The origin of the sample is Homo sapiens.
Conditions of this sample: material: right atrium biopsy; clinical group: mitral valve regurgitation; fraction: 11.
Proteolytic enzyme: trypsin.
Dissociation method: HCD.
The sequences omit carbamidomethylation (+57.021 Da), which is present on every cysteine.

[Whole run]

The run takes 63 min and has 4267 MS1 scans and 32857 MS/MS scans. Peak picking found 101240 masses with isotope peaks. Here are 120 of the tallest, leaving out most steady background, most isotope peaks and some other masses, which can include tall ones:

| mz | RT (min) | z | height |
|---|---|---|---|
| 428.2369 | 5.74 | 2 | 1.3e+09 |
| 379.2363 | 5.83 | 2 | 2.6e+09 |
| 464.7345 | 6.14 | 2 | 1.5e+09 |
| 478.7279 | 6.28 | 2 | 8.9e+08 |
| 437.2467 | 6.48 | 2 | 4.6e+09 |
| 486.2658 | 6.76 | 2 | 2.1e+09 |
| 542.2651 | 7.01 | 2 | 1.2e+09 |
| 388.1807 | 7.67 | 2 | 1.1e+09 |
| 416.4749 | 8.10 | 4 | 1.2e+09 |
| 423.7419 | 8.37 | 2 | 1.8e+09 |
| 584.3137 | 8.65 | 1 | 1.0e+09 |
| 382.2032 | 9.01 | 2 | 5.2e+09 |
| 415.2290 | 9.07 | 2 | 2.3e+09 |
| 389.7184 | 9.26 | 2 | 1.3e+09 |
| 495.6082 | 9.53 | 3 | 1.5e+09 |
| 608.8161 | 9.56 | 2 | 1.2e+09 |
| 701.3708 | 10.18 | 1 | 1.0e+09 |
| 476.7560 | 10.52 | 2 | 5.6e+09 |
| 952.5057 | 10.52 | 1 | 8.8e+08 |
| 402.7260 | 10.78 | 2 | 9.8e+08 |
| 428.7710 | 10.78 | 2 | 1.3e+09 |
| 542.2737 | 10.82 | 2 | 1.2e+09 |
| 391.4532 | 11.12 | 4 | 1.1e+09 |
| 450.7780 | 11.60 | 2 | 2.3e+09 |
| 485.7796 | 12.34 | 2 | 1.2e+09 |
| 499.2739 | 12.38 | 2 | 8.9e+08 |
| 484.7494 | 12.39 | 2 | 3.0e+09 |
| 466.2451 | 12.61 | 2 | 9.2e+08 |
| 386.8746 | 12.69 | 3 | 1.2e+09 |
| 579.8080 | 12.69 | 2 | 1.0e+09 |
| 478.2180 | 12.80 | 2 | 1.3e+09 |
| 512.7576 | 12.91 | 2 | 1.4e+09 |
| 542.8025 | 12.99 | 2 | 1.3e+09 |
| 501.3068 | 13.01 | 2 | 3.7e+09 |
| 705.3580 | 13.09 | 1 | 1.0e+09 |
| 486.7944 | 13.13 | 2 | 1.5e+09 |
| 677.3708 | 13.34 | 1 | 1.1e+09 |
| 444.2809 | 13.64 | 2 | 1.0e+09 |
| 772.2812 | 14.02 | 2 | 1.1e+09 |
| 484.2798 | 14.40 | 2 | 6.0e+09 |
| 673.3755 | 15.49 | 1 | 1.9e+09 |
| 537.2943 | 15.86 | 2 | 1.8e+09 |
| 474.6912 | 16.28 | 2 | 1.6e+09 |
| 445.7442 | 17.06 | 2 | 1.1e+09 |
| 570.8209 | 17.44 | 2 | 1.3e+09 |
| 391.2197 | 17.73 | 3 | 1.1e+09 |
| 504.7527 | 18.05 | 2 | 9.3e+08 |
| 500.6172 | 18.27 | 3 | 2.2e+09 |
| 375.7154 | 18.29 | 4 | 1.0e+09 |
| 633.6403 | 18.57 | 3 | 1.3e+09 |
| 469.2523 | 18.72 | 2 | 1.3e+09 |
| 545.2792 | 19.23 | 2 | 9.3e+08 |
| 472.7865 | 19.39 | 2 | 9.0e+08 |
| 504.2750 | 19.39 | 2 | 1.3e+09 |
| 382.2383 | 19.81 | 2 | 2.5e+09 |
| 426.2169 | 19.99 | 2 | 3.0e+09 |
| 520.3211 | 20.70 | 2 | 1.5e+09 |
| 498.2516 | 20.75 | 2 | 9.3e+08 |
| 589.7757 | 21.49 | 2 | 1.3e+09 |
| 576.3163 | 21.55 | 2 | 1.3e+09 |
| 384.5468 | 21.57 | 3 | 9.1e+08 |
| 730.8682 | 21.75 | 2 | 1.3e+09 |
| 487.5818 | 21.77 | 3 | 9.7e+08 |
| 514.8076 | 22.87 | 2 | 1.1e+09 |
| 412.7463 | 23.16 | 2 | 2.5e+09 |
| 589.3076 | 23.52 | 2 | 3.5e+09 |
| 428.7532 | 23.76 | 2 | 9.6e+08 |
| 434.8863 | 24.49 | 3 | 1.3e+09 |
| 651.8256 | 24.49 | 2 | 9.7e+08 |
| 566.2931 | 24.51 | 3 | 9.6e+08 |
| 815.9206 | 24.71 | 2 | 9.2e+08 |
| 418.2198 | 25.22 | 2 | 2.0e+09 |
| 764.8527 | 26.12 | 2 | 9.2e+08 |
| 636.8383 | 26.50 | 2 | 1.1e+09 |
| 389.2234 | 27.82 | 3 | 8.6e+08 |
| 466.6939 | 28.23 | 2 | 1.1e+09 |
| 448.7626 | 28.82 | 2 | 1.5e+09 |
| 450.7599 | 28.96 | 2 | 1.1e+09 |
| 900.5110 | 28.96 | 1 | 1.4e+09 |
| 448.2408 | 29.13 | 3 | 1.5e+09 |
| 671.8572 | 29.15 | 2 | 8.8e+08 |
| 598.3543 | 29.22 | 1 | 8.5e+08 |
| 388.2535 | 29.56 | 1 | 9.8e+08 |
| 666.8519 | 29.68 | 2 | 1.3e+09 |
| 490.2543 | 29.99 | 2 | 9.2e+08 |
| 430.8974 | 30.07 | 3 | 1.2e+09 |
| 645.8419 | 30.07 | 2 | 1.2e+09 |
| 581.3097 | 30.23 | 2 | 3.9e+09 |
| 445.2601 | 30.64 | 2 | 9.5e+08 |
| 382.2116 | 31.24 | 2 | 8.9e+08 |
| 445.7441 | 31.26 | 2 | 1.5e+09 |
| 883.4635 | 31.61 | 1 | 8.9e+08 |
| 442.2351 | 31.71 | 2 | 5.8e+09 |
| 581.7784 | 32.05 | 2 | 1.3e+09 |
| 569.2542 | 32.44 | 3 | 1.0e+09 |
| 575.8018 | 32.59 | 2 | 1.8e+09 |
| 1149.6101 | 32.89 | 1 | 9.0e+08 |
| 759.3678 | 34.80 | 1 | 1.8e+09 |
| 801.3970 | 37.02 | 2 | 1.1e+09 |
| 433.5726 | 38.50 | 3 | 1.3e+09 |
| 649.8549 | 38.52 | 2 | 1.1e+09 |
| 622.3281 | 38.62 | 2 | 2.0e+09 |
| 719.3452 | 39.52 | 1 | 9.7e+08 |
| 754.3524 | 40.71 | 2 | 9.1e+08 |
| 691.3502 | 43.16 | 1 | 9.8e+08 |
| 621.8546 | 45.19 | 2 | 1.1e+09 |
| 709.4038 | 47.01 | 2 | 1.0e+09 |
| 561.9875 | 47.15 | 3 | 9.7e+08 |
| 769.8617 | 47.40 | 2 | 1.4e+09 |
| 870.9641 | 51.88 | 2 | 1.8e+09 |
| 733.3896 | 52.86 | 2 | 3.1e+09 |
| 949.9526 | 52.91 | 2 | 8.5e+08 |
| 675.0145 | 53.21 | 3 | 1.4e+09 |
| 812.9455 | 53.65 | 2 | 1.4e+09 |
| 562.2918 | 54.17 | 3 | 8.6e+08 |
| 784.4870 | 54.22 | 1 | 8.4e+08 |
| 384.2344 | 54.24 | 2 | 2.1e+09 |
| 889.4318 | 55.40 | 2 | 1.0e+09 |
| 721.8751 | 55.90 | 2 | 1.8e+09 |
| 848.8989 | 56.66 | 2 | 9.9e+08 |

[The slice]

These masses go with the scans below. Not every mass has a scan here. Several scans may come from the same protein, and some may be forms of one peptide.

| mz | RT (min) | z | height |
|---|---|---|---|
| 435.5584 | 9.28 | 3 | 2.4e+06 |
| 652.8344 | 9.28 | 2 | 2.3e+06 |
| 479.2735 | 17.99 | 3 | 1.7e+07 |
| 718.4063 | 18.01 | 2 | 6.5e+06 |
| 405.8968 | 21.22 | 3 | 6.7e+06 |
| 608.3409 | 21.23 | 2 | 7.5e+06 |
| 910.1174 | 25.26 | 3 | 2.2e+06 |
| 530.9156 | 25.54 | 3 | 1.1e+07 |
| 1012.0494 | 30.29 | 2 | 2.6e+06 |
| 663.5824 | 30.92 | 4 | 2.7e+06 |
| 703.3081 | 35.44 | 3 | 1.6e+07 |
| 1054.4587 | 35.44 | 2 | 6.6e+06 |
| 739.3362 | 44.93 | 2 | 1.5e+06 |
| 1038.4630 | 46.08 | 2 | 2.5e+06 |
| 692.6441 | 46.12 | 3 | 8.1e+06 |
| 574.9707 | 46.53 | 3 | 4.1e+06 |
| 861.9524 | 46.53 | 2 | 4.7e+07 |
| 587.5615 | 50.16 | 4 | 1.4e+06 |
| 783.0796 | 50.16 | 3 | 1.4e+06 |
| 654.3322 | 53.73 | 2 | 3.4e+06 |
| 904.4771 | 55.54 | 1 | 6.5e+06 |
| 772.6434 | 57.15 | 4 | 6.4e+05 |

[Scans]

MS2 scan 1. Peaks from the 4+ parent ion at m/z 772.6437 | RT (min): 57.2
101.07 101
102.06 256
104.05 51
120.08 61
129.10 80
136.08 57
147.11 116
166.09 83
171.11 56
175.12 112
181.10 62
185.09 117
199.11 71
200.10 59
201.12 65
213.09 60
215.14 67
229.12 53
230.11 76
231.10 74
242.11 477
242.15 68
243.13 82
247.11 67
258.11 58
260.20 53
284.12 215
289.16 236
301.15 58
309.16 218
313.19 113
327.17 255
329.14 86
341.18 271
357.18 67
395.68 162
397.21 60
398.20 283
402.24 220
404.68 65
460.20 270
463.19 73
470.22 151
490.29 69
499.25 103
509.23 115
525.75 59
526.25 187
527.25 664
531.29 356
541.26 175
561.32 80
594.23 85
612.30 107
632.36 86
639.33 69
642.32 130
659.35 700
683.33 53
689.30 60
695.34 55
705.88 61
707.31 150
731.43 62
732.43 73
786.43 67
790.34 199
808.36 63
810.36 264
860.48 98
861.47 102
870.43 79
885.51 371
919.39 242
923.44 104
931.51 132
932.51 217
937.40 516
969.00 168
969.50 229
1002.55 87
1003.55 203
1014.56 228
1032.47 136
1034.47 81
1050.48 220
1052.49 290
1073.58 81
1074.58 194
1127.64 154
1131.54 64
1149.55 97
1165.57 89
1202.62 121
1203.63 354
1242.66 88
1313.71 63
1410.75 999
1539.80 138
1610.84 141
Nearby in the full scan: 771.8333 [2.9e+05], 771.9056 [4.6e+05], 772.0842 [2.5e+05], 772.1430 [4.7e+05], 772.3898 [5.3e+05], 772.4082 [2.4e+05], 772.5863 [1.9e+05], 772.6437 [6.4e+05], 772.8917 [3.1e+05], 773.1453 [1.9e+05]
Marked peaks: 175.12 is y1 +R; 289.16 is y2 +N; 402.24 is y3 +L; 531.29 is y4 +E; 659.35 is y5 +Q; 885.51 is y7 +LL; 1014.56 is y8 +E; 1127.64 is y9 +L; 1242.66 is y10 +D; 1313.71 is y11 +A; 1410.75 is y12 +P; 705.88 is y12^2; 1539.80 is y13 +E; 1610.84 is y14 +A; 969.00 is y17^2 +PTQ; 247.11 is b2 +VM(+15.99); 463.19 is b4 +SE; 594.23 is b5 +M; 707.31 is b6 +L; 808.36 is b7 +T; 937.40 is b8 +E; 1050.48 is b9 +L; 1149.55 is b10 +V; 642.32 is y5-NH3; 689.30 is b6-H2O; 790.34 is b7-H2O; 919.39 is b8-H2O; 1032.47 is b9-H2O; 1131.54 is b10-H2O; 171.11 is PT-CO internal; 181.10 is PT-H2O internal; 199.11 is PT internal; 200.10 is QA internal; 201.12 is DL-CO internal; 213.09 is TE-H2O internal; 215.14 is LT internal; 229.12 is DL internal; 230.11 is TQ internal; 231.10 is TE internal; 242.15 is LQ internal; 243.13 is EL internal; 258.11 is QE internal; 284.12 is PAD internal; 301.15 is TQA internal; 309.16 is PTQ-H2O internal; 327.17 is PTQ internal; 329.14 is QAE internal; 357.18 is ELN internal; 397.21 is PADL internal; 398.20 is PTQA internal; 526.25 is PADLE internal; 527.25 is PTQAE internal; 639.33 is PADLEL internal; 101.07 is Q immonium; 102.06 is E immonium; 104.05 is M immonium; 969.50 is y17^2 13C
Match: VM(+15.99)SEMLTELVPTQAEPADLELLQELNR at M+2
ID confidence: near certain
Also possible: -

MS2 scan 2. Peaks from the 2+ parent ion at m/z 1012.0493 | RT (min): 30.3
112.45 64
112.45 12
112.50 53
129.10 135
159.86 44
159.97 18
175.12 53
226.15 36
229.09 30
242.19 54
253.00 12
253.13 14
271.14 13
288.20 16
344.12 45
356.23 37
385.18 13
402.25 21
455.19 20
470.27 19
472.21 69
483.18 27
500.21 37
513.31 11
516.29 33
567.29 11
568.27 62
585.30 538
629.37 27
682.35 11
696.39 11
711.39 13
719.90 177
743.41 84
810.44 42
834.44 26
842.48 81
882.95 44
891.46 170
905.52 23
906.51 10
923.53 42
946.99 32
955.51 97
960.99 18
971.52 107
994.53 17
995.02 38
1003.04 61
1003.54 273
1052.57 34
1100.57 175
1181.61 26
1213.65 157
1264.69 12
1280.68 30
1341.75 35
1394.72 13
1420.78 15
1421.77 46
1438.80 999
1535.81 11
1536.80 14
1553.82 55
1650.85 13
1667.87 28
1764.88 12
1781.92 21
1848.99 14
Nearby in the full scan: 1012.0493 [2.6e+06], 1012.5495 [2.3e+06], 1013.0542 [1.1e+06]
Marked peaks: 175.12 is y1 +R; 288.20 is y2 +I; 402.25 is y3 +N; 516.29 is y4 +N; 629.37 is y5 +L; 743.41 is y6 +N; 842.48 is y7 +V; 971.52 is y8 +E; 1100.57 is y9 +E; 1213.65 is y10 +L; 1341.75 is y11 +K; 1438.80 is y12 +P; 719.90 is y12^2; 1553.82 is y13 +D; 1667.87 is y14 +N; 834.44 is y14^2; 1781.92 is y15 +N; 891.46 is y15^2; 955.51 is y16^2 +K; 242.19 is b2 +IK; 356.23 is b3 +N; 470.27 is b4 +N; 585.30 is b5 +D; 682.35 is b6 +P; 810.44 is b7 +K; 923.53 is b8 +L; 1052.57 is b9 +E; 1181.61 is b10 +E; 1280.68 is b11 +V; 1394.72 is b12 +N; 1848.99 is b16; 1420.78 is y12-H2O; 1421.77 is y12-NH3; 711.39 is y12-NH3^2; 1535.81 is y13-H2O; 1536.80 is y13-NH3; 1650.85 is y14-NH3; 1764.88 is y15-NH3; 882.95 is y15-NH3^2; 946.99 is y16-NH3^2; 567.29 is b5-H2O; 568.27 is b5-NH3; 905.52 is b8-H2O; 1003.04 is parent-H2O^2; 1003.54 is parent-NH3^2; 226.15 is PK internal; 229.09 is NN internal; 344.12 is NND internal; 472.21 is KNND internal; 696.39 is PKLEEV internal
Match: IKNNDPKLEEVNLNNIR
ID confidence: near certain
Also possible: -

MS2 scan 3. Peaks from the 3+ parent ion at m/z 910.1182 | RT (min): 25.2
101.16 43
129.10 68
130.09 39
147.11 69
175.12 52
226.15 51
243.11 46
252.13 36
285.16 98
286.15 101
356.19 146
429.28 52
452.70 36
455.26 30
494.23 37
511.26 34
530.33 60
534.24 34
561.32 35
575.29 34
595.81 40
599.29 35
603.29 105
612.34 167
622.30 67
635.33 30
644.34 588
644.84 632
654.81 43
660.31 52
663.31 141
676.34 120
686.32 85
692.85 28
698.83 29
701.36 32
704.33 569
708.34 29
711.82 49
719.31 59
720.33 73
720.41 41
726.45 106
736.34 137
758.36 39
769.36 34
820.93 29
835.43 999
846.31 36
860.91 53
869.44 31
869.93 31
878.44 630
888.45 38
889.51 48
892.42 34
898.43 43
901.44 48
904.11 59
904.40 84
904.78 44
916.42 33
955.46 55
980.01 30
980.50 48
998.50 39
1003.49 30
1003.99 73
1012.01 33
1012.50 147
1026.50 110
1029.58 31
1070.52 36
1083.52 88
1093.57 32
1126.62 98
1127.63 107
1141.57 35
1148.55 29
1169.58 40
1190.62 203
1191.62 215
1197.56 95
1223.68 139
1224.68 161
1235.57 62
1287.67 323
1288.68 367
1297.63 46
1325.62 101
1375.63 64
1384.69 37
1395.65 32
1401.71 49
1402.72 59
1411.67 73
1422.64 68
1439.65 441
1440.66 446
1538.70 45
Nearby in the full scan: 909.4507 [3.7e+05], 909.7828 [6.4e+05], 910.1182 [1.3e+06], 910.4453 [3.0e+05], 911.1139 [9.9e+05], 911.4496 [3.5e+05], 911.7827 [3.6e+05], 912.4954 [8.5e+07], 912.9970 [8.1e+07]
Marked peaks: 147.11 is y1 +K; 429.28 is y4 +GPK; 530.33 is y5 +T; 726.45 is y7 +PV; 889.51 is y8 +Y; 1093.57 is y10 +GM(+15.99); 1190.62 is y11 +P; 595.81 is y11^2; 1287.67 is y12 +P; 644.34 is y12^2; 1401.71 is y13 +N; 701.36 is y13^2; 1012.01 is y20^2; 286.15 is b2 +RE; 603.29 is b5 +PGY; 704.33 is b6 +T; 898.43 is b8 +PP; 955.46 is b9 +G; 1026.50 is b10 +A; 1083.52 is b11 +G; 1197.56 is b12 +N; 599.29 is b12^2; 1325.62 is b13 +Q; 663.31 is b13^2; 1439.65 is b14 +N; 720.33 is b14^2; 129.10 is y1-H2O; 130.09 is y1-NH3; 1029.58 is y10-CH4SO; 1126.62 is y11-CH4SO; 1223.68 is y12-CH4SO; 612.34 is y12-CH4SO^2; 635.33 is y12-H2O^2; 1384.69 is y13-NH3; 692.85 is y13-NH3^2; 980.01 is y20-CH4SO^2; 1003.49 is y20-NH3^2; 686.32 is b6-H2O; 654.81 is b13-NH3^2; 1422.64 is b14-NH3; 711.82 is b14-NH3^2; 575.29 is a5; 676.34 is a6; 998.50 is a10; 1297.63 is a13; 1411.67 is a14; 243.11 is AGN internal; 252.13 is PPG internal; 494.23 is PPGAGN internal; 644.84 is y12^2 13C; 980.50 is y20-CH4SO^2 13C; 1003.99 is y20-NH3^2 13C; 1012.50 is y20^2 13C; 1127.63 is y11-CH4SO 13C; 1191.62 is y11 13C; 1224.68 is y12-CH4SO 13C; 1288.68 is y12 13C; 1402.72 is y13 13C; 1440.66 is b14 13C
Match: REPGYTPPGAGNQNPPGM(+15.99)YPVTGPKK at M+2
ID confidence: very likely
Also possible: -

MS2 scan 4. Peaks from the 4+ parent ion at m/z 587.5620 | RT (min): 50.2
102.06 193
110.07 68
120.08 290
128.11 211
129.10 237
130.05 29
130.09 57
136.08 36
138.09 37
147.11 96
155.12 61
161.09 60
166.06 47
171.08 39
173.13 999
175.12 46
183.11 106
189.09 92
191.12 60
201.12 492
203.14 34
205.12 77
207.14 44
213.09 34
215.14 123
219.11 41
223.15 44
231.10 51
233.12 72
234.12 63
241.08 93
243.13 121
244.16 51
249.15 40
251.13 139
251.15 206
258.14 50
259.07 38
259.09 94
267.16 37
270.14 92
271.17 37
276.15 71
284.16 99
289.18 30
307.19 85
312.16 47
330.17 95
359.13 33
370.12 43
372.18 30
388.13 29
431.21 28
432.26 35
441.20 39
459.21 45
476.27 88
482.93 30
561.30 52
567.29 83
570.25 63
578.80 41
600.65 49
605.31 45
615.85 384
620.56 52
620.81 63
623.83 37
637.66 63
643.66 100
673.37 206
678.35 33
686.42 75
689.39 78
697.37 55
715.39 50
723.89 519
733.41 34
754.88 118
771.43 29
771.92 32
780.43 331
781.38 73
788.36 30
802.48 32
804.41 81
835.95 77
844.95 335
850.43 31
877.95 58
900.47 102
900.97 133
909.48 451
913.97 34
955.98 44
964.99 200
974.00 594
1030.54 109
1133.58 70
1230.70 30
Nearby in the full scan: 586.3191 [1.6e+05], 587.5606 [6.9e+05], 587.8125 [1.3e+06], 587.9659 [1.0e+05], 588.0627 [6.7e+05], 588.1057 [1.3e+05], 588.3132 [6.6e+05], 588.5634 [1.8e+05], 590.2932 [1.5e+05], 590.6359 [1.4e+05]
Marked peaks: 147.11 is y1 +K; 276.15 is y2 +E; 476.27 is y4 +SL; 605.31 is y5 +E; 733.41 is y6 +K; 1230.70 is y10; 615.85 is y10^2; 673.37 is y11^2 +D; 723.89 is y12^2 +T; 482.93 is y12^3; 780.43 is y13^2 +L; 844.95 is y14^2 +E; 909.48 is y15^2 +E; 974.00 is y16^2 +E; 1030.54 is y17^2 +L; 201.12 is b2 +VT; 788.36 is b7; 129.10 is y1-H2O; 130.09 is y1-NH3; 258.14 is y2-H2O; 715.39 is y6-H2O; 771.43 is y13-H2O^2; 771.92 is y13-NH3^2; 835.95 is y14-H2O^2; 900.47 is y15-H2O^2; 900.97 is y15-NH3^2; 964.99 is y16-H2O^2; 183.11 is b2-H2O; 270.14 is b3-H2O; 173.13 is a2; 161.09 is TS-CO internal; 171.08 is TS-H2O internal; 189.09 is TS internal; 215.14 is LT internal; 231.10 is EE-CO internal; 241.08 is EE-H2O internal; 243.13 is LE internal; 259.09 is EE internal; 312.16 is SLE-H2O internal; 330.17 is SLE internal; 370.12 is EEE-H2O internal; 372.18 is LEE internal; 388.13 is EEE internal; 431.21 is TSLE internal; 459.21 is SLEE internal; 102.06 is E immonium
Match: VTSLEEELTDLRVEKESLEK
ID confidence: near certain
Also possible: -

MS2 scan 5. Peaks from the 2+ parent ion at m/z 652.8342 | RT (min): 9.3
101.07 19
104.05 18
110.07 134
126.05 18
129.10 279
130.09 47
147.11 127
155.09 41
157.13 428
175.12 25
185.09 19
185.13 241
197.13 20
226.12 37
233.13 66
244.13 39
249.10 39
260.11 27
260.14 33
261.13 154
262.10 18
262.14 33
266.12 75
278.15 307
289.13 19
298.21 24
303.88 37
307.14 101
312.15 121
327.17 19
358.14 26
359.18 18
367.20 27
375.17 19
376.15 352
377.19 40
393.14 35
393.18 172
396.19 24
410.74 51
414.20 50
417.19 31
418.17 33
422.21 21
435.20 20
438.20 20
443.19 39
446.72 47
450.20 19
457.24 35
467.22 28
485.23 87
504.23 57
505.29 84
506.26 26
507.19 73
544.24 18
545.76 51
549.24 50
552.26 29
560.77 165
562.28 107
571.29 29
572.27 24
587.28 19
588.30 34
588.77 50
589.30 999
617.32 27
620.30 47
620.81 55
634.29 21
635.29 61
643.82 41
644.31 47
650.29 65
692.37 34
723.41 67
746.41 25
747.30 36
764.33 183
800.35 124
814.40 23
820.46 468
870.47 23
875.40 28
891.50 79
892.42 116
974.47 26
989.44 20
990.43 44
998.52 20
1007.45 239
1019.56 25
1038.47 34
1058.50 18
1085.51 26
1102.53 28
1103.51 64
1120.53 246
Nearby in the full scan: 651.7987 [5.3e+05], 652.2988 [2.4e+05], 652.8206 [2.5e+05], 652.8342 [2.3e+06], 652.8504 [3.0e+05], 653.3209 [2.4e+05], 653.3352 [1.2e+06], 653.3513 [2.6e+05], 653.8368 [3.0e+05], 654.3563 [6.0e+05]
Marked peaks: 147.11 is y1 +K; 307.14 is y2 +C; 435.20 is y3 +Q; 549.24 is y4 +N; 650.29 is y5 +T; 764.33 is y6 +N; 892.42 is y7 +K; 446.72 is y7^2; 1007.45 is y8 +D; 504.23 is y8^2; 1120.53 is y9 +L; 560.77 is y9^2; 617.32 is y10^2 +I; 185.13 is b2 +AI; 298.21 is b3 +L; 870.47 is b8; 998.52 is b9 +Q; 129.10 is y1-H2O; 130.09 is y1-NH3; 289.13 is y2-H2O; 417.19 is y3-H2O; 418.17 is y3-NH3; 747.30 is y6-NH3; 875.40 is y7-NH3; 438.20 is y7-NH3^2; 989.44 is y8-H2O; 990.43 is y8-NH3; 1102.53 is y9-H2O; 1103.51 is y9-NH3; 552.26 is y9-NH3^2; 157.13 is a2; 644.31 is parent-NH3^2; 101.07 is Q immonium
Match: AILDKNTNQCK
ID confidence: near certain
Also possible: -

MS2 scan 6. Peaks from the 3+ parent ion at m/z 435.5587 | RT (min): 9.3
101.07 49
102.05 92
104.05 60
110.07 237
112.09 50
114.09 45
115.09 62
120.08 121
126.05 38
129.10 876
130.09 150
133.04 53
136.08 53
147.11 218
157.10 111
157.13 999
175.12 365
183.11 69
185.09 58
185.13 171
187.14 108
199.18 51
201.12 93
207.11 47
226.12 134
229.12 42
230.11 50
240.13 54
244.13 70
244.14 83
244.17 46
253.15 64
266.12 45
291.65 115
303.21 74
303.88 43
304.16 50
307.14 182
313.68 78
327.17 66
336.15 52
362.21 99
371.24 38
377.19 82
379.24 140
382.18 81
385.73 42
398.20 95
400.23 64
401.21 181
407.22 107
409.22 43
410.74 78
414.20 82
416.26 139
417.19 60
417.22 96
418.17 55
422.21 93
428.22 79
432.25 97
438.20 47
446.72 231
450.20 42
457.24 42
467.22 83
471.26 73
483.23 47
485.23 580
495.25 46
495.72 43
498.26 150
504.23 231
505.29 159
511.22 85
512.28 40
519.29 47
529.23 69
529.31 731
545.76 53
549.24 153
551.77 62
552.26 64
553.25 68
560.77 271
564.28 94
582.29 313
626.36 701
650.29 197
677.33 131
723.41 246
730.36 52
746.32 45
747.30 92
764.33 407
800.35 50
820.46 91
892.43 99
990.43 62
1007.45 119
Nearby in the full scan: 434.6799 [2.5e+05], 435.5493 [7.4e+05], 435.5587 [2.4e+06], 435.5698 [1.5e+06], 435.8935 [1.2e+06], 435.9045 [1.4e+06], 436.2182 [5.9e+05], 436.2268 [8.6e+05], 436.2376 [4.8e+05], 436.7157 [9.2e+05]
Same neutral mass as scan 5, at another charge and at about the same time. The peaks in common include scan 5's y4, y5, y6, y7, y7^2, y8, y8^2 and y9^2.
Marked peaks: 147.11 is y1 +K; 307.14 is y2 +C; 549.24 is y4 +NQ; 650.29 is y5 +T; 764.33 is y6 +N; 892.43 is y7 +K; 446.72 is y7^2; 1007.45 is y8 +D; 504.23 is y8^2; 560.77 is y9^2 +L; 185.13 is b2 +AI; 129.10 is y1-H2O; 130.09 is y1-NH3; 417.19 is y3-H2O; 418.17 is y3-NH3; 746.32 is y6-H2O; 747.30 is y6-NH3; 438.20 is y7-NH3^2; 990.43 is y8-NH3; 495.72 is y8-NH3^2; 551.77 is y9-H2O^2; 552.26 is y9-NH3^2; 157.13 is a2; 471.26 is LDKN internal; 101.07 is Q immonium; 133.04 is C(cam) immonium
Match: AILDKNTNQCK
ID confidence: near certain
Also possible: -

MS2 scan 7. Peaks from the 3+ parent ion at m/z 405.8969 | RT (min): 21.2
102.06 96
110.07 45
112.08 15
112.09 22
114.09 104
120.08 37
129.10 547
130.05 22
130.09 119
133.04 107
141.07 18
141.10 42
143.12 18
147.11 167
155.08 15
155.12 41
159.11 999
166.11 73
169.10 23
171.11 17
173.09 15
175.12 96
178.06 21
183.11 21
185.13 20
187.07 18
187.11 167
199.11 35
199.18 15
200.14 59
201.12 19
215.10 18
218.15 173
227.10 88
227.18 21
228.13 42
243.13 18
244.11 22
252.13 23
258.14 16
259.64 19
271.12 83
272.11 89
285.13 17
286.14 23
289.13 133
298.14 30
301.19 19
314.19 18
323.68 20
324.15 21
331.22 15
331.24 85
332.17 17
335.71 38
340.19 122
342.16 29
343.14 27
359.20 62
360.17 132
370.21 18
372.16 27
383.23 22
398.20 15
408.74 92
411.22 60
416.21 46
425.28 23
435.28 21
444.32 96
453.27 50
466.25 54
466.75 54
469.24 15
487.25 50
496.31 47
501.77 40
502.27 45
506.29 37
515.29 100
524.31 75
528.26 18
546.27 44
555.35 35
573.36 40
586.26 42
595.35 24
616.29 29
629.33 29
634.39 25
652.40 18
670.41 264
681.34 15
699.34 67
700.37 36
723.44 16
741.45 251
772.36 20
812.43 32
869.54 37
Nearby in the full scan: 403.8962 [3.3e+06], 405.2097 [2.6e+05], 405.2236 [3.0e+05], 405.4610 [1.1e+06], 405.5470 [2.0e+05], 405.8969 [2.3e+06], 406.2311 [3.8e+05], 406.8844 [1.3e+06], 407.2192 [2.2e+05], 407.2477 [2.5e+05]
Marked peaks: 147.11 is y1 +K; 218.15 is y2 +A; 331.24 is y3 +L; 444.32 is y4 +L; 573.36 is y5 +E; 670.41 is y6 +P; 335.71 is y6^2; 741.45 is y7 +A; 869.54 is y8 +K; 435.28 is y8^2; 515.29 is y9^2 +C; 187.11 is b2 +SV; 546.27 is b5 +CKA; 772.36 is b7 +PE; 129.10 is y1-H2O; 130.09 is y1-NH3; 200.14 is y2-H2O; 201.12 is y2-NH3; 555.35 is y5-H2O; 652.40 is y6-H2O; 723.44 is y7-H2O; 506.29 is y9-H2O^2; 169.10 is b2-H2O; 528.26 is b5-H2O; 159.11 is a2; 185.13 is LA internal; 199.11 is PE-CO internal; 199.18 is LL-CO internal; 227.10 is PE internal; 227.18 is LL internal; 243.13 is EL internal; 289.13 is CK internal; 298.14 is APE internal; 340.19 is PEL internal; 360.17 is CKA internal; 411.22 is APEL internal; 453.27 is PELL internal; 524.31 is PELLA internal; 102.06 is E immonium; 133.04 is C(cam) immonium
Match: SVCKAPELLAK
ID confidence: near certain
Also possible: -

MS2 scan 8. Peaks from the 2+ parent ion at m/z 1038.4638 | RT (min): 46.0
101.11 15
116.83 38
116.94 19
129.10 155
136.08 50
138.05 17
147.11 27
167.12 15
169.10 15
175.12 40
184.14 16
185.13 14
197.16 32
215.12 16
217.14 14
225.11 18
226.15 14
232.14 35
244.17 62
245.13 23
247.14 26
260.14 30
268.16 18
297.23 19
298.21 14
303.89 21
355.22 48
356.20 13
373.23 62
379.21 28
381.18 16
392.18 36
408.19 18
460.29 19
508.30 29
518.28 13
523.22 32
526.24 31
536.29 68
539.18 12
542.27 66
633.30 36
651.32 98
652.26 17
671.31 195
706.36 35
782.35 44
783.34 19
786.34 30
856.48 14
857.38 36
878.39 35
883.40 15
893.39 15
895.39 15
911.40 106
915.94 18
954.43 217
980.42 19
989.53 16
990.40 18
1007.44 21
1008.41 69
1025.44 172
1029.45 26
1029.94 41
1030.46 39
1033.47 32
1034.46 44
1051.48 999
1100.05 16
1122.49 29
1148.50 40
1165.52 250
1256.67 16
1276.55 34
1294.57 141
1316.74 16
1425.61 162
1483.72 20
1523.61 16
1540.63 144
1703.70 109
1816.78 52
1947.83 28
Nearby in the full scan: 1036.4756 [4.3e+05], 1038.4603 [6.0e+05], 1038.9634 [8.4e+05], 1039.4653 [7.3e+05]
Marked peaks: 175.12 is y1 +R; 232.14 is y2 +G; 379.21 is y3 +F; 542.27 is y4 +Y; 671.31 is y5 +E; 786.34 is y6 +D; 857.38 is y7 +A; 954.43 is y8 +P; 1051.48 is y9 +P; 526.24 is y9^2; 1165.52 is y10 +N; 1294.57 is y11 +E; 1425.61 is y12 +M; 1540.63 is y13 +D; 1703.70 is y14 +Y; 1816.78 is y15 +L; 1947.83 is y16 +M; 260.14 is b2 +KM; 373.23 is b3 +L; 536.29 is b4 +Y; 651.32 is b5 +D; 782.35 is b6 +M; 911.40 is b7 +E; 1025.44 is b8 +N; 1122.49 is b9 +P; 1033.47 is y9-H2O; 1034.46 is y9-NH3; 1148.50 is y10-NH3; 1276.55 is y11-H2O; 1523.61 is y13-NH3; 355.22 is b3-H2O; 356.20 is b3-NH3; 518.28 is b4-H2O; 633.30 is b5-H2O; 893.39 is b7-H2O; 1008.41 is b8-NH3; 101.11 is a1; 508.30 is a4; 883.40 is a7; 1029.45 is parent-H2O^2; 1029.94 is parent-NH3^2; 169.10 is PA internal; 217.14 is ML-CO internal; 245.13 is ML internal; 381.18 is PPAD internal; 392.18 is LYD internal; 408.19 is MLY internal; 523.22 is MLYD internal; 539.18 is YDME internal; 136.08 is Y immonium
Match: KMLYDMENPPADEYFGR
ID confidence: near certain
Also possible: -

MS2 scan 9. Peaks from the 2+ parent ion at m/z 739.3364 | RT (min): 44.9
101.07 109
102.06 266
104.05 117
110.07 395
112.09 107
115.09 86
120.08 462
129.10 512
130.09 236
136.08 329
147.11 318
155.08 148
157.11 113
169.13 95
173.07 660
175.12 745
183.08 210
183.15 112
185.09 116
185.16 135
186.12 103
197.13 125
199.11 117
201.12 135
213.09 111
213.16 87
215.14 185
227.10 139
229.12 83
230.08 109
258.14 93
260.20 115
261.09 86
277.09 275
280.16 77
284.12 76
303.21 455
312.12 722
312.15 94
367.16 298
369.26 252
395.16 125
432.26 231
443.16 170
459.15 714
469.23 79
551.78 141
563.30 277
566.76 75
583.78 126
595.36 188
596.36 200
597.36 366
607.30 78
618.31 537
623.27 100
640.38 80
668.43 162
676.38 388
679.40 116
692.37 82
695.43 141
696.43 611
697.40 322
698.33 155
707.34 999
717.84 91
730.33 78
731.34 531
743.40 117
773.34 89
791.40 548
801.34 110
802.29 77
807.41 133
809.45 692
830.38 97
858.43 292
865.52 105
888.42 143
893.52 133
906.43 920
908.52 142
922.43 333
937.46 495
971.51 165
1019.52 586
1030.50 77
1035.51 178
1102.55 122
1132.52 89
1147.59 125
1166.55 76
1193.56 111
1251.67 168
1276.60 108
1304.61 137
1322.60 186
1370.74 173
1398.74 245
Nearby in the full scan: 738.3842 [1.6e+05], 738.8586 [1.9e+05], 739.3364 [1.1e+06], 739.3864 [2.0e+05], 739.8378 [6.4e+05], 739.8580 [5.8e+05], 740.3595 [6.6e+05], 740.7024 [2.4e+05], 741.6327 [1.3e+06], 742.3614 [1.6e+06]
Marked peaks: 175.12 is y1 +R; 303.21 is y2 +K; 432.26 is y3 +E; 563.30 is y4 +M; 676.38 is y5 +L; 791.40 is y6 +D; 906.43 is y7 +D; 1019.52 is y8 +L; 1166.55 is y9 +M(+15.99); 583.78 is y9^2; 183.08 is b2 +(-17.03)-QA; 312.12 is b3 +E; 459.15 is b4 +M(+15.99); 802.29 is b7 +LDD; 157.11 is y1-H2O; 888.42 is y7-H2O; 1102.55 is y9-CH4SO; 551.78 is y9-CH4SO^2; 395.16 is b4-CH4SO; 623.27 is b6-CH4SO; 155.08 is a2; 284.12 is a3; 707.34 is parent-CH4SO^2; 730.33 is parent-H2O^2; 101.07 is Q immonium; 102.06 is E immonium; 104.05 is M immonium; 112.09 is R-NH3 immonium
Match: (-17.03)-QAEM(+15.99)LDDLMEKR
ID confidence: near certain
Also possible: -

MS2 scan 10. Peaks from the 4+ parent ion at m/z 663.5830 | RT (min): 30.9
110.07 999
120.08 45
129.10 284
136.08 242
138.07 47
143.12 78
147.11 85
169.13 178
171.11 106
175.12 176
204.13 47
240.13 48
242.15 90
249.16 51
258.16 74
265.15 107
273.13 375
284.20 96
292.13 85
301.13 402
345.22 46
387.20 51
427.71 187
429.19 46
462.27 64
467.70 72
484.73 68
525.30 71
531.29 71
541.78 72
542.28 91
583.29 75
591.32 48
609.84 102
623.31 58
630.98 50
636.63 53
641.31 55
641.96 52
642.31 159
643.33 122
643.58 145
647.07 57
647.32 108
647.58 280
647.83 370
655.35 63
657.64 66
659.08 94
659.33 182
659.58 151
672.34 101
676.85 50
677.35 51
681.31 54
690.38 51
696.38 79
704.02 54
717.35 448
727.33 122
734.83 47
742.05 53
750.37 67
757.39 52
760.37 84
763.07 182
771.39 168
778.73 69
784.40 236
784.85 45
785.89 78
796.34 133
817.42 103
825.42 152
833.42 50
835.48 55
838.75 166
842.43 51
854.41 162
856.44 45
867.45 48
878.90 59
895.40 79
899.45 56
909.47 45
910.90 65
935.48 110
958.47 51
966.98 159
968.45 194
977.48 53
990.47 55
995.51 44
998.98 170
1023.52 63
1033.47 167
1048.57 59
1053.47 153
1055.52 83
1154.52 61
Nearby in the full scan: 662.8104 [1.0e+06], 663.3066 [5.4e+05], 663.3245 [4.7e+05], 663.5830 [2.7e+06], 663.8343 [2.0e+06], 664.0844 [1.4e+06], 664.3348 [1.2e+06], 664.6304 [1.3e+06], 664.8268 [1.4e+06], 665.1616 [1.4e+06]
Marked peaks: 175.12 is y1 +R; 531.29 is y4 +EQV; 717.35 is y6 +GE; 854.41 is y7 +H; 427.71 is y7^2; 968.45 is y8 +N; 484.73 is y8^2; 647.32 is y16^3; 998.98 is y17^2 +G; 1055.52 is y18^2 +I; 704.02 is y18^3; 784.40 is y21^3 +GAL; 838.75 is y22^3 +Y; 301.13 is b2 +HY; 429.19 is b4 +GA; 542.28 is b5 +L; 655.35 is b6 +I; 676.85 is b12^2; 750.37 is b13^2 +M(+15.99); 785.89 is b14^2 +A; 842.43 is b15^2 +L; 899.45 is b16^2 +N; 966.98 is y17-CH4SO^2; 990.47 is y17-NH3^2; 1023.52 is y18-CH4SO^2; 273.13 is a2; 647.58 is parent-CH4SO^4; 659.08 is parent-H2O^4; 659.33 is parent-NH3^4; 143.12 is IG-CO internal; 171.11 is IG internal; 242.15 is GAL internal; 284.20 is LIG internal; 292.13 is YGA internal; 110.07 is H immonium; 136.08 is Y immonium; 647.83 is parent-CH4SO^4 13C; 659.58 is parent-NH3^4 13C; 677.35 is b12^2 13C
Match: HYGALIGLNREQM(+15.99)ALNHGEEQVR
ID confidence: near certain
Also possible: -

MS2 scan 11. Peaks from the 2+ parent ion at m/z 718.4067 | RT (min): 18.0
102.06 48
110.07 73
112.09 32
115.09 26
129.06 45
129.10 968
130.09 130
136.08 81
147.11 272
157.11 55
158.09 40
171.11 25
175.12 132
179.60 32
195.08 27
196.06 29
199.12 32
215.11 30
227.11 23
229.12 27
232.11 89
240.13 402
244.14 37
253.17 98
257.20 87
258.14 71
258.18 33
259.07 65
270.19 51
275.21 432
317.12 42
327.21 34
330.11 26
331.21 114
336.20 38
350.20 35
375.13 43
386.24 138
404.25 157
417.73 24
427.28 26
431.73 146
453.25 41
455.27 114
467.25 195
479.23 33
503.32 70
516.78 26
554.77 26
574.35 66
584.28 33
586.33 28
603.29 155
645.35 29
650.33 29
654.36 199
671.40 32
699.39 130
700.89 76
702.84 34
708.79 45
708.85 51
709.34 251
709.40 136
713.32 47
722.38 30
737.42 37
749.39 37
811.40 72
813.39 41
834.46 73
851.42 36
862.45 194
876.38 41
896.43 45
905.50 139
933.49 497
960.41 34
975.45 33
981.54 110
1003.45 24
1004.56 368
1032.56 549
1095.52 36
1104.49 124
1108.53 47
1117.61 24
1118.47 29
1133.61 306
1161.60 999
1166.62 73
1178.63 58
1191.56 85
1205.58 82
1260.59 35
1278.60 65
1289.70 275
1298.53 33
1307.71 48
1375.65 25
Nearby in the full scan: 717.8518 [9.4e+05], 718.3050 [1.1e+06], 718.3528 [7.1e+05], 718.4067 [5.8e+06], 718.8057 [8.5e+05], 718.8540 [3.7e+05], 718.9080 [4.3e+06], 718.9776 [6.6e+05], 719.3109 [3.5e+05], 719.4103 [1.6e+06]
Marked peaks: 147.11 is y1 +K; 275.21 is y2 +K; 404.25 is y3 +E; 503.32 is y4 +V; 574.35 is y5 +A; 737.42 is y6 +Y; 981.54 is y8 +PF; 1166.62 is y10 +GQ; 270.19 is b2 +LR; 327.21 is b3 +G; 455.27 is b4 +Q; 699.39 is b6 +PF; 350.20 is b6^2; 862.45 is b7 +Y; 431.73 is b7^2; 933.49 is b8 +A; 467.25 is b8^2; 1032.56 is b9 +V; 516.78 is b9^2; 1161.60 is b10 +E; 1289.70 is b11 +K; 645.35 is b11^2; 129.10 is y1-H2O; 130.09 is y1-NH3; 257.20 is y2-H2O; 258.18 is y2-NH3; 386.24 is y3-H2O; 253.17 is b2-NH3; 427.28 is a4; 671.40 is a6; 834.46 is a7; 905.50 is a8; 1004.56 is a9; 1133.61 is a10; 709.40 is parent-H2O^2; 171.11 is AV internal; 229.12 is VE internal; 240.13 is EK-H2O internal; 258.14 is EK internal; 479.23 is PFYA internal; 102.06 is E immonium; 112.09 is R-NH3 immonium; 136.08 is Y immonium
Match: LRGQPFYAVEKK
ID confidence: near certain
Also possible: -
Probably co-isolated: CVDVDECAPPAEPCGKGHR, charge 3, m/z 718.64; its peaks: 175.12 is y1; 375.13 is b3; 811.40 is y7; 1108.53 is y10; 1205.58 is y11

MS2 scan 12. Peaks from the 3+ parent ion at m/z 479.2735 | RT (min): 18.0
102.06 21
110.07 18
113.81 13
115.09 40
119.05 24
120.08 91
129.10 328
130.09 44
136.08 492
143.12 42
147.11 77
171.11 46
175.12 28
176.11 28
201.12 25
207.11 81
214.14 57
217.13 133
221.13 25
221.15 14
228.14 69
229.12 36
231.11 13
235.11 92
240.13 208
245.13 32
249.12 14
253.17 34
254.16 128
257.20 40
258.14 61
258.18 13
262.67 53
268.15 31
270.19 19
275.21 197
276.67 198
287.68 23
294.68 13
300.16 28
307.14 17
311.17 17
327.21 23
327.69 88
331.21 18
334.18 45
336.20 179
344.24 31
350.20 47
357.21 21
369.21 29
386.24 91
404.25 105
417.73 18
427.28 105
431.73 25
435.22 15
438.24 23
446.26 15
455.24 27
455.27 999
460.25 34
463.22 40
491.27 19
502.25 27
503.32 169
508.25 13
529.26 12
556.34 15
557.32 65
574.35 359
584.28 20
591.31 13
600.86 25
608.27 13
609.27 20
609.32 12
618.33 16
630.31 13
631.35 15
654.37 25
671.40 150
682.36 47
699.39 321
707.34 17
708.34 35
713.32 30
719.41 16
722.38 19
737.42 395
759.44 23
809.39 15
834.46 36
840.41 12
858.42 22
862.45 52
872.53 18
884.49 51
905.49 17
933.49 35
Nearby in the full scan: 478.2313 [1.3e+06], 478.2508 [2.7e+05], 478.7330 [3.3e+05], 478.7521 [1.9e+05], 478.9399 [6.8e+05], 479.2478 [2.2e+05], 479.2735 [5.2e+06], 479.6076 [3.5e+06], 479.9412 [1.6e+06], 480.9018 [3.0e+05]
The same neutral mass as scan 11, at another charge and at about the same time. Recurring here: that scan's b7^2, b8, y1, y2, y3, y4, y5 and y6.
Marked peaks: 147.11 is y1 +K; 275.21 is y2 +K; 404.25 is y3 +E; 503.32 is y4 +V; 574.35 is y5 +A; 287.68 is y5^2; 737.42 is y6 +Y; 369.21 is y6^2; 884.49 is y7 +F; 491.27 is y8^2 +P; 270.19 is b2 +LR; 327.21 is b3 +G; 455.27 is b4 +Q; 228.14 is b4^2; 276.67 is b5^2 +P; 699.39 is b6 +F; 350.20 is b6^2; 862.45 is b7 +Y; 431.73 is b7^2; 933.49 is b8 +A; 129.10 is y1-H2O; 130.09 is y1-NH3; 257.20 is y2-H2O; 258.18 is y2-NH3; 386.24 is y3-H2O; 556.34 is y5-H2O; 719.41 is y6-H2O; 253.17 is b2-NH3; 438.24 is b4-NH3; 268.15 is b5-NH3^2; 682.36 is b6-NH3; 427.28 is a4; 671.40 is a6; 834.46 is a7; 905.49 is a8; 143.12 is AV-CO internal; 171.11 is AV internal; 201.12 is VE-CO internal; 207.11 is YA-CO internal; 217.13 is PF-CO internal; 229.12 is VE internal; 235.11 is YA internal; 240.13 is EK-H2O internal; 245.13 is PF internal; 258.14 is EK internal; 300.16 is AVE internal; 334.18 is YAV internal; 357.21 is VEK internal; 463.22 is YAVE internal; 707.34 is PFYAVE internal; 102.06 is E immonium; 120.08 is F immonium; 136.08 is Y immonium
Match: LRGQPFYAVEKK
ID confidence: near certain
Also possible: -

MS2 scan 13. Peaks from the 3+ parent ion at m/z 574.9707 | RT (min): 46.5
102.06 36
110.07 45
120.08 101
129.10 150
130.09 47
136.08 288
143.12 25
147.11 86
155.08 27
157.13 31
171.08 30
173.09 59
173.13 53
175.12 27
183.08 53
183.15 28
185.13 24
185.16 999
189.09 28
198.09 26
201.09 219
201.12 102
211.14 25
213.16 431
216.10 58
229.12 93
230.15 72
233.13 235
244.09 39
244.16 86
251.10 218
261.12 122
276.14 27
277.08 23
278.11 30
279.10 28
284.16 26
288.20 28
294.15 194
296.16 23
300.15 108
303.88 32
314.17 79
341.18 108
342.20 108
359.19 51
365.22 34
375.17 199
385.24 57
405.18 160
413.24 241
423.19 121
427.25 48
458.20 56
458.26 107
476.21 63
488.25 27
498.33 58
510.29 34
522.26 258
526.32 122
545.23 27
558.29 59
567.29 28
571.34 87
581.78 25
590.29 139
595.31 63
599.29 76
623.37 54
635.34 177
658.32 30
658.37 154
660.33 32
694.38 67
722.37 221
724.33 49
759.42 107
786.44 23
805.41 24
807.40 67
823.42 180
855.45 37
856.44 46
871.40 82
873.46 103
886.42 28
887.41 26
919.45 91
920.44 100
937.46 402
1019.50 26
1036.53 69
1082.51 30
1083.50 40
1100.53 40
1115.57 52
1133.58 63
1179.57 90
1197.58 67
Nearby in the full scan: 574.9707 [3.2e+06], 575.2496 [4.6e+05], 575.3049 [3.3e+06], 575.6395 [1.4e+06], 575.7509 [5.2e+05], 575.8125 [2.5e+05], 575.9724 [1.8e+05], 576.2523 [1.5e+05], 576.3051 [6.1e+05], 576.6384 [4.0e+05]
Marked peaks: 147.11 is y1 +K; 294.15 is y2 +M(+15.99); 423.19 is y3 +E; 522.26 is y4 +V; 635.34 is y5 +L; 722.37 is y6 +S; 823.42 is y7 +T; 937.46 is y8 +N; 1100.53 is y9 +Y; 1197.58 is y10 +P; 599.29 is y10^2; 805.41 is y14^2; 213.16 is b2 +LV; 342.20 is b3 +E; 413.24 is b4 +A; 526.32 is b5 +L; 623.37 is b6 +P; 786.44 is b7 +Y; 129.10 is y1-H2O; 130.09 is y1-NH3; 230.15 is y2-CH4SO; 276.14 is y2-H2O; 359.19 is y3-CH4SO; 405.18 is y3-H2O; 458.26 is y4-CH4SO; 571.34 is y5-CH4SO; 658.37 is y6-CH4SO; 759.42 is y7-CH4SO; 873.46 is y8-CH4SO; 919.45 is y8-H2O; 920.44 is y8-NH3; 1036.53 is y9-CH4SO; 1082.51 is y9-H2O; 1083.50 is y9-NH3; 1133.58 is y10-CH4SO; 1179.57 is y10-H2O; 567.29 is y10-CH4SO^2; 590.29 is y10-H2O^2; 185.16 is a2; 385.24 is a4; 498.33 is a5; 157.13 is AL-CO internal; 171.08 is TS-H2O internal; 173.09 is EA-CO internal; 173.13 is SL-CO internal; 183.08 is EA-H2O internal; 183.15 is LP-CO internal; 185.13 is AL internal; 189.09 is TS internal; 198.09 is NT-H2O internal; 201.09 is EA internal; 201.12 is SL internal; 211.14 is LP internal; 216.10 is NT internal; 229.12 is VE internal; 233.13 is PY-CO internal; 261.12 is PY internal; 277.08 is EM(+15.99) internal; 278.11 is YN internal; 296.16 is EAL-H2O internal; 300.15 is VEA internal; 314.17 is EAL internal; 375.17 is PYN internal; 476.21 is PYNT internal; 488.25 is LPYN internal; 102.06 is E immonium; 136.08 is Y immonium
Match: LVEALPYNTSLVEM(+15.99)K
ID confidence: near certain
Also possible: -

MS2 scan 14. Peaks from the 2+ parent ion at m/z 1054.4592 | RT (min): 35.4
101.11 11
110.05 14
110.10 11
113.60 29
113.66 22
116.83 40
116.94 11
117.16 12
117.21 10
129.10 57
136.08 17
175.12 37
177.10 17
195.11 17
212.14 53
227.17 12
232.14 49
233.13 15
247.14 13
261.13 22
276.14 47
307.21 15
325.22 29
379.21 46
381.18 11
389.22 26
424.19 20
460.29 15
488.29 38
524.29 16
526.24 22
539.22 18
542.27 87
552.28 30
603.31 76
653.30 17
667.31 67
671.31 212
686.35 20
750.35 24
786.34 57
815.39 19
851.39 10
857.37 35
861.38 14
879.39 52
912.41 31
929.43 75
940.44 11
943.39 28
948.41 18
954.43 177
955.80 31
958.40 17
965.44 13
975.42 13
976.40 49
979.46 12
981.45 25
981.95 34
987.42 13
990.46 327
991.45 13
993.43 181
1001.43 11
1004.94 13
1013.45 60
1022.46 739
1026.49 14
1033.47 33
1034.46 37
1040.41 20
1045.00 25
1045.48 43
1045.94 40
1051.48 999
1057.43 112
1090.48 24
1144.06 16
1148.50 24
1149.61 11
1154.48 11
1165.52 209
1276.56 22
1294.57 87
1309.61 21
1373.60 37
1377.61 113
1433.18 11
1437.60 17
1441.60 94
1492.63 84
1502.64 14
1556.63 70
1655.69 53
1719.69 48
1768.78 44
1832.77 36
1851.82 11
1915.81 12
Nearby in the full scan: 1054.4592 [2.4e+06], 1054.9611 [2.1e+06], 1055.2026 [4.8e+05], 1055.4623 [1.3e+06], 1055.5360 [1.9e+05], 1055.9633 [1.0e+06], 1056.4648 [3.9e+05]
Compared with scan 8, this peptide measures about 31.99 Da heavier. The peaks in common include that scan's y5, y6, y7, y8, y9, y9^2, y10 and y11. Moved by the same mass: that scan's b7 to 943.39, b8 to 1057.43, b9 to 1154.48.
Marked peaks: 175.12 is y1 +R; 232.14 is y2 +G; 379.21 is y3 +F; 542.27 is y4 +Y; 671.31 is y5 +E; 786.34 is y6 +D; 857.37 is y7 +A; 954.43 is y8 +P; 1051.48 is y9 +P; 526.24 is y9^2; 1165.52 is y10 +N; 1294.57 is y11 +E; 1441.60 is y12 +M(+15.99); 1556.63 is y13 +D; 1719.69 is y14 +Y; 1832.77 is y15 +L; 276.14 is b2 +KM(+15.99); 389.22 is b3 +L; 552.28 is b4 +Y; 667.31 is b5 +D; 943.39 is b7 +M(+15.99)E; 1057.43 is b8 +N; 1154.48 is b9 +P; 1437.60 is b12 +PAD; 653.30 is y5-H2O; 1033.47 is y9-H2O; 1034.46 is y9-NH3; 1148.50 is y10-NH3; 1276.56 is y11-H2O; 1377.61 is y12-CH4SO; 1492.63 is y13-CH4SO; 1655.69 is y14-CH4SO; 1768.78 is y15-CH4SO; 1915.81 is y16-CH4SO; 212.14 is b2-CH4SO; 325.22 is b3-CH4SO; 488.29 is b4-CH4SO; 603.31 is b5-CH4SO; 750.35 is b6-CH4SO; 879.39 is b7-CH4SO; 993.43 is b8-CH4SO; 1040.41 is b8-NH3; 1090.48 is b9-CH4SO; 1373.60 is b12-CH4SO; 1502.64 is b13-CH4SO; 958.40 is b16-H2O^2; 101.11 is a1; 524.29 is a4; 1022.46 is parent-CH4SO^2; 1045.94 is parent-NH3^2; 195.11 is PP internal; 233.13 is M(+15.99)L-CO internal; 261.13 is M(+15.99)L internal; 381.18 is PPAD internal; 424.19 is M(+15.99)LY internal; 539.22 is M(+15.99)LYD internal; 136.08 is Y immonium
Match: KM(+15.99)LYDM(+15.99)ENPPADEYFGR
ID confidence: near certain
Also possible: -

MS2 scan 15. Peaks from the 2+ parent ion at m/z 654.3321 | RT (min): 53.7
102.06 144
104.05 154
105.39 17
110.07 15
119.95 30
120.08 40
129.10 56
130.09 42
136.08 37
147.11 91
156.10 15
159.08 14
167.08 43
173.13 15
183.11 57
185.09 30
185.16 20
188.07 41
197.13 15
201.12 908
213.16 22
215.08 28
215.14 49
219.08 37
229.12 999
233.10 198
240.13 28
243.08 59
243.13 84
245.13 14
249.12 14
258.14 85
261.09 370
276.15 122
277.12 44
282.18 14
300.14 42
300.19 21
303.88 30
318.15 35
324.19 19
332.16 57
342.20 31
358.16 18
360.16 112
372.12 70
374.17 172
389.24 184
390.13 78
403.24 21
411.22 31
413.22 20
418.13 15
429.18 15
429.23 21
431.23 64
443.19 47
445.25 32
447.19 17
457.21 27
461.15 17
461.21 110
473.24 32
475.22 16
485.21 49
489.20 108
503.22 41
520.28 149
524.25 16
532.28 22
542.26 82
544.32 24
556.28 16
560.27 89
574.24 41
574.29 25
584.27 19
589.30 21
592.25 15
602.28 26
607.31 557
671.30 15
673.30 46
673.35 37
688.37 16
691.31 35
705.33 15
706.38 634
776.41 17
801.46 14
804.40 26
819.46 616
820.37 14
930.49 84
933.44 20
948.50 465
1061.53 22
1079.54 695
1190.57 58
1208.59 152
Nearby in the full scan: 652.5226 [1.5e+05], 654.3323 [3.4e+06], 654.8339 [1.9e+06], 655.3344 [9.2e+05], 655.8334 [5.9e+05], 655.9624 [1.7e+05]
Marked peaks: 147.11 is y1 +K; 276.15 is y2 +E; 389.24 is y3 +L; 520.28 is y4 +M; 607.31 is y5 +S; 706.38 is y6 +V; 819.46 is y7 +I; 948.50 is y8 +E; 1079.54 is y9 +M; 1208.59 is y10 +E; 229.12 is b2 +VE; 360.16 is b3 +M; 489.20 is b4 +E; 602.28 is b5 +I; 129.10 is y1-H2O; 130.09 is y1-NH3; 258.14 is y2-H2O; 589.30 is y5-H2O; 688.37 is y6-H2O; 801.46 is y7-H2O; 930.49 is y8-H2O; 1061.53 is y9-H2O; 1190.57 is y10-H2O; 584.27 is b5-H2O; 201.12 is a2; 332.16 is a3; 461.21 is a4; 574.29 is a5; 185.16 is IV-CO internal; 213.16 is IV internal; 215.14 is EI-CO internal; 219.08 is SM internal; 233.10 is EM-CO internal; 243.08 is EM-H2O internal; 243.13 is EI internal; 245.13 is ML internal; 261.09 is EM internal; 282.18 is IVS-H2O internal; 300.14 is VSM-H2O internal; 300.19 is IVS internal; 318.15 is VSM internal; 324.19 is EIV-H2O internal; 342.20 is EIV internal; 372.12 is EME-H2O internal; 374.17 is MEI internal; 390.13 is EME internal; 429.23 is EIVS internal; 431.23 is IVSM internal; 473.24 is MEIV internal; 503.22 is EMEI internal; 102.06 is E immonium; 104.05 is M immonium
Match: VEMEIVSMLEK
ID confidence: near certain
Also possible: -

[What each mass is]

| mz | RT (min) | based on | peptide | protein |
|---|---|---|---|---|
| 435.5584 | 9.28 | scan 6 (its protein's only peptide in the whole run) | AILDKNTNQCK | RBMS3 (rests on one peptide) |
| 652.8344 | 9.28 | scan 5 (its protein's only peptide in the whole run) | AILDKNTNQCK | RBMS3 (rests on one peptide) |
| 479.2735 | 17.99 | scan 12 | LRGQPFYAVEKK | LPP |
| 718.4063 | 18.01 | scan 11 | LRGQPFYAVEKK | LPP |
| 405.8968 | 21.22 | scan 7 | SVCKAPELLAK | CUL2 |
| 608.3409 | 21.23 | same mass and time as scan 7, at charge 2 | SVCKAPELLAK | CUL2 |
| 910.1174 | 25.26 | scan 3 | REPGYTPPGAGNQNPPGM(+15.99)YPVTGPKK at M+2 | LPP |
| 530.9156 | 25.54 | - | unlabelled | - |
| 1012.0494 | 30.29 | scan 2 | IKNNDPKLEEVNLNNIR | TMOD1 |
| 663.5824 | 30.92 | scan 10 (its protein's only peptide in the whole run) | HYGALIGLNREQM(+15.99)ALNHGEEQVR | BPGM (rests on one peptide) |
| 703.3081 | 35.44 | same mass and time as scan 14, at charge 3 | KM(+15.99)LYDM(+15.99)ENPPADEYFGR | LPP |
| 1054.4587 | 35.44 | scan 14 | KM(+15.99)LYDM(+15.99)ENPPADEYFGR | LPP |
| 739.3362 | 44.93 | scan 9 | (-17.03)-QAEM(+15.99)LDDLMEKR | AK2 |
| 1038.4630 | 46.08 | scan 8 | KMLYDMENPPADEYFGR | LPP |
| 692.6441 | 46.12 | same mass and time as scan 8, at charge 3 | KMLYDMENPPADEYFGR | LPP |
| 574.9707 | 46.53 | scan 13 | LVEALPYNTSLVEM(+15.99)K | TMOD1 |
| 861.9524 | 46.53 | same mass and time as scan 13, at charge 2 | LVEALPYNTSLVEM(+15.99)K | TMOD1 |
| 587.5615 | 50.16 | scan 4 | VTSLEEELTDLRVEKESLEK | FKBP15 |
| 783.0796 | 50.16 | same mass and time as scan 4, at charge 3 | VTSLEEELTDLRVEKESLEK | FKBP15 |
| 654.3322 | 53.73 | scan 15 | VEMEIVSMLEK | TMOD1 |
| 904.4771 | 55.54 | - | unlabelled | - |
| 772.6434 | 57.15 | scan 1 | VM(+15.99)SEMLTELVPTQAEPADLELLQELNR at M+2 | TOM1 |

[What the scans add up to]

- Scans 2, 13 and 15: 3 peptides of Tropomodulin-1 (TMOD1, P28289). These scans cover residues 190-206, 272-286 and 298-308 of its 359 residues.
- Scans 3, 8, 11, 12 and 14: 3 peptides of Lipoma-preferred partner (LPP, Q93052). These scans cover residues 328-353, 399-415 and 451-462 of its 612 residues.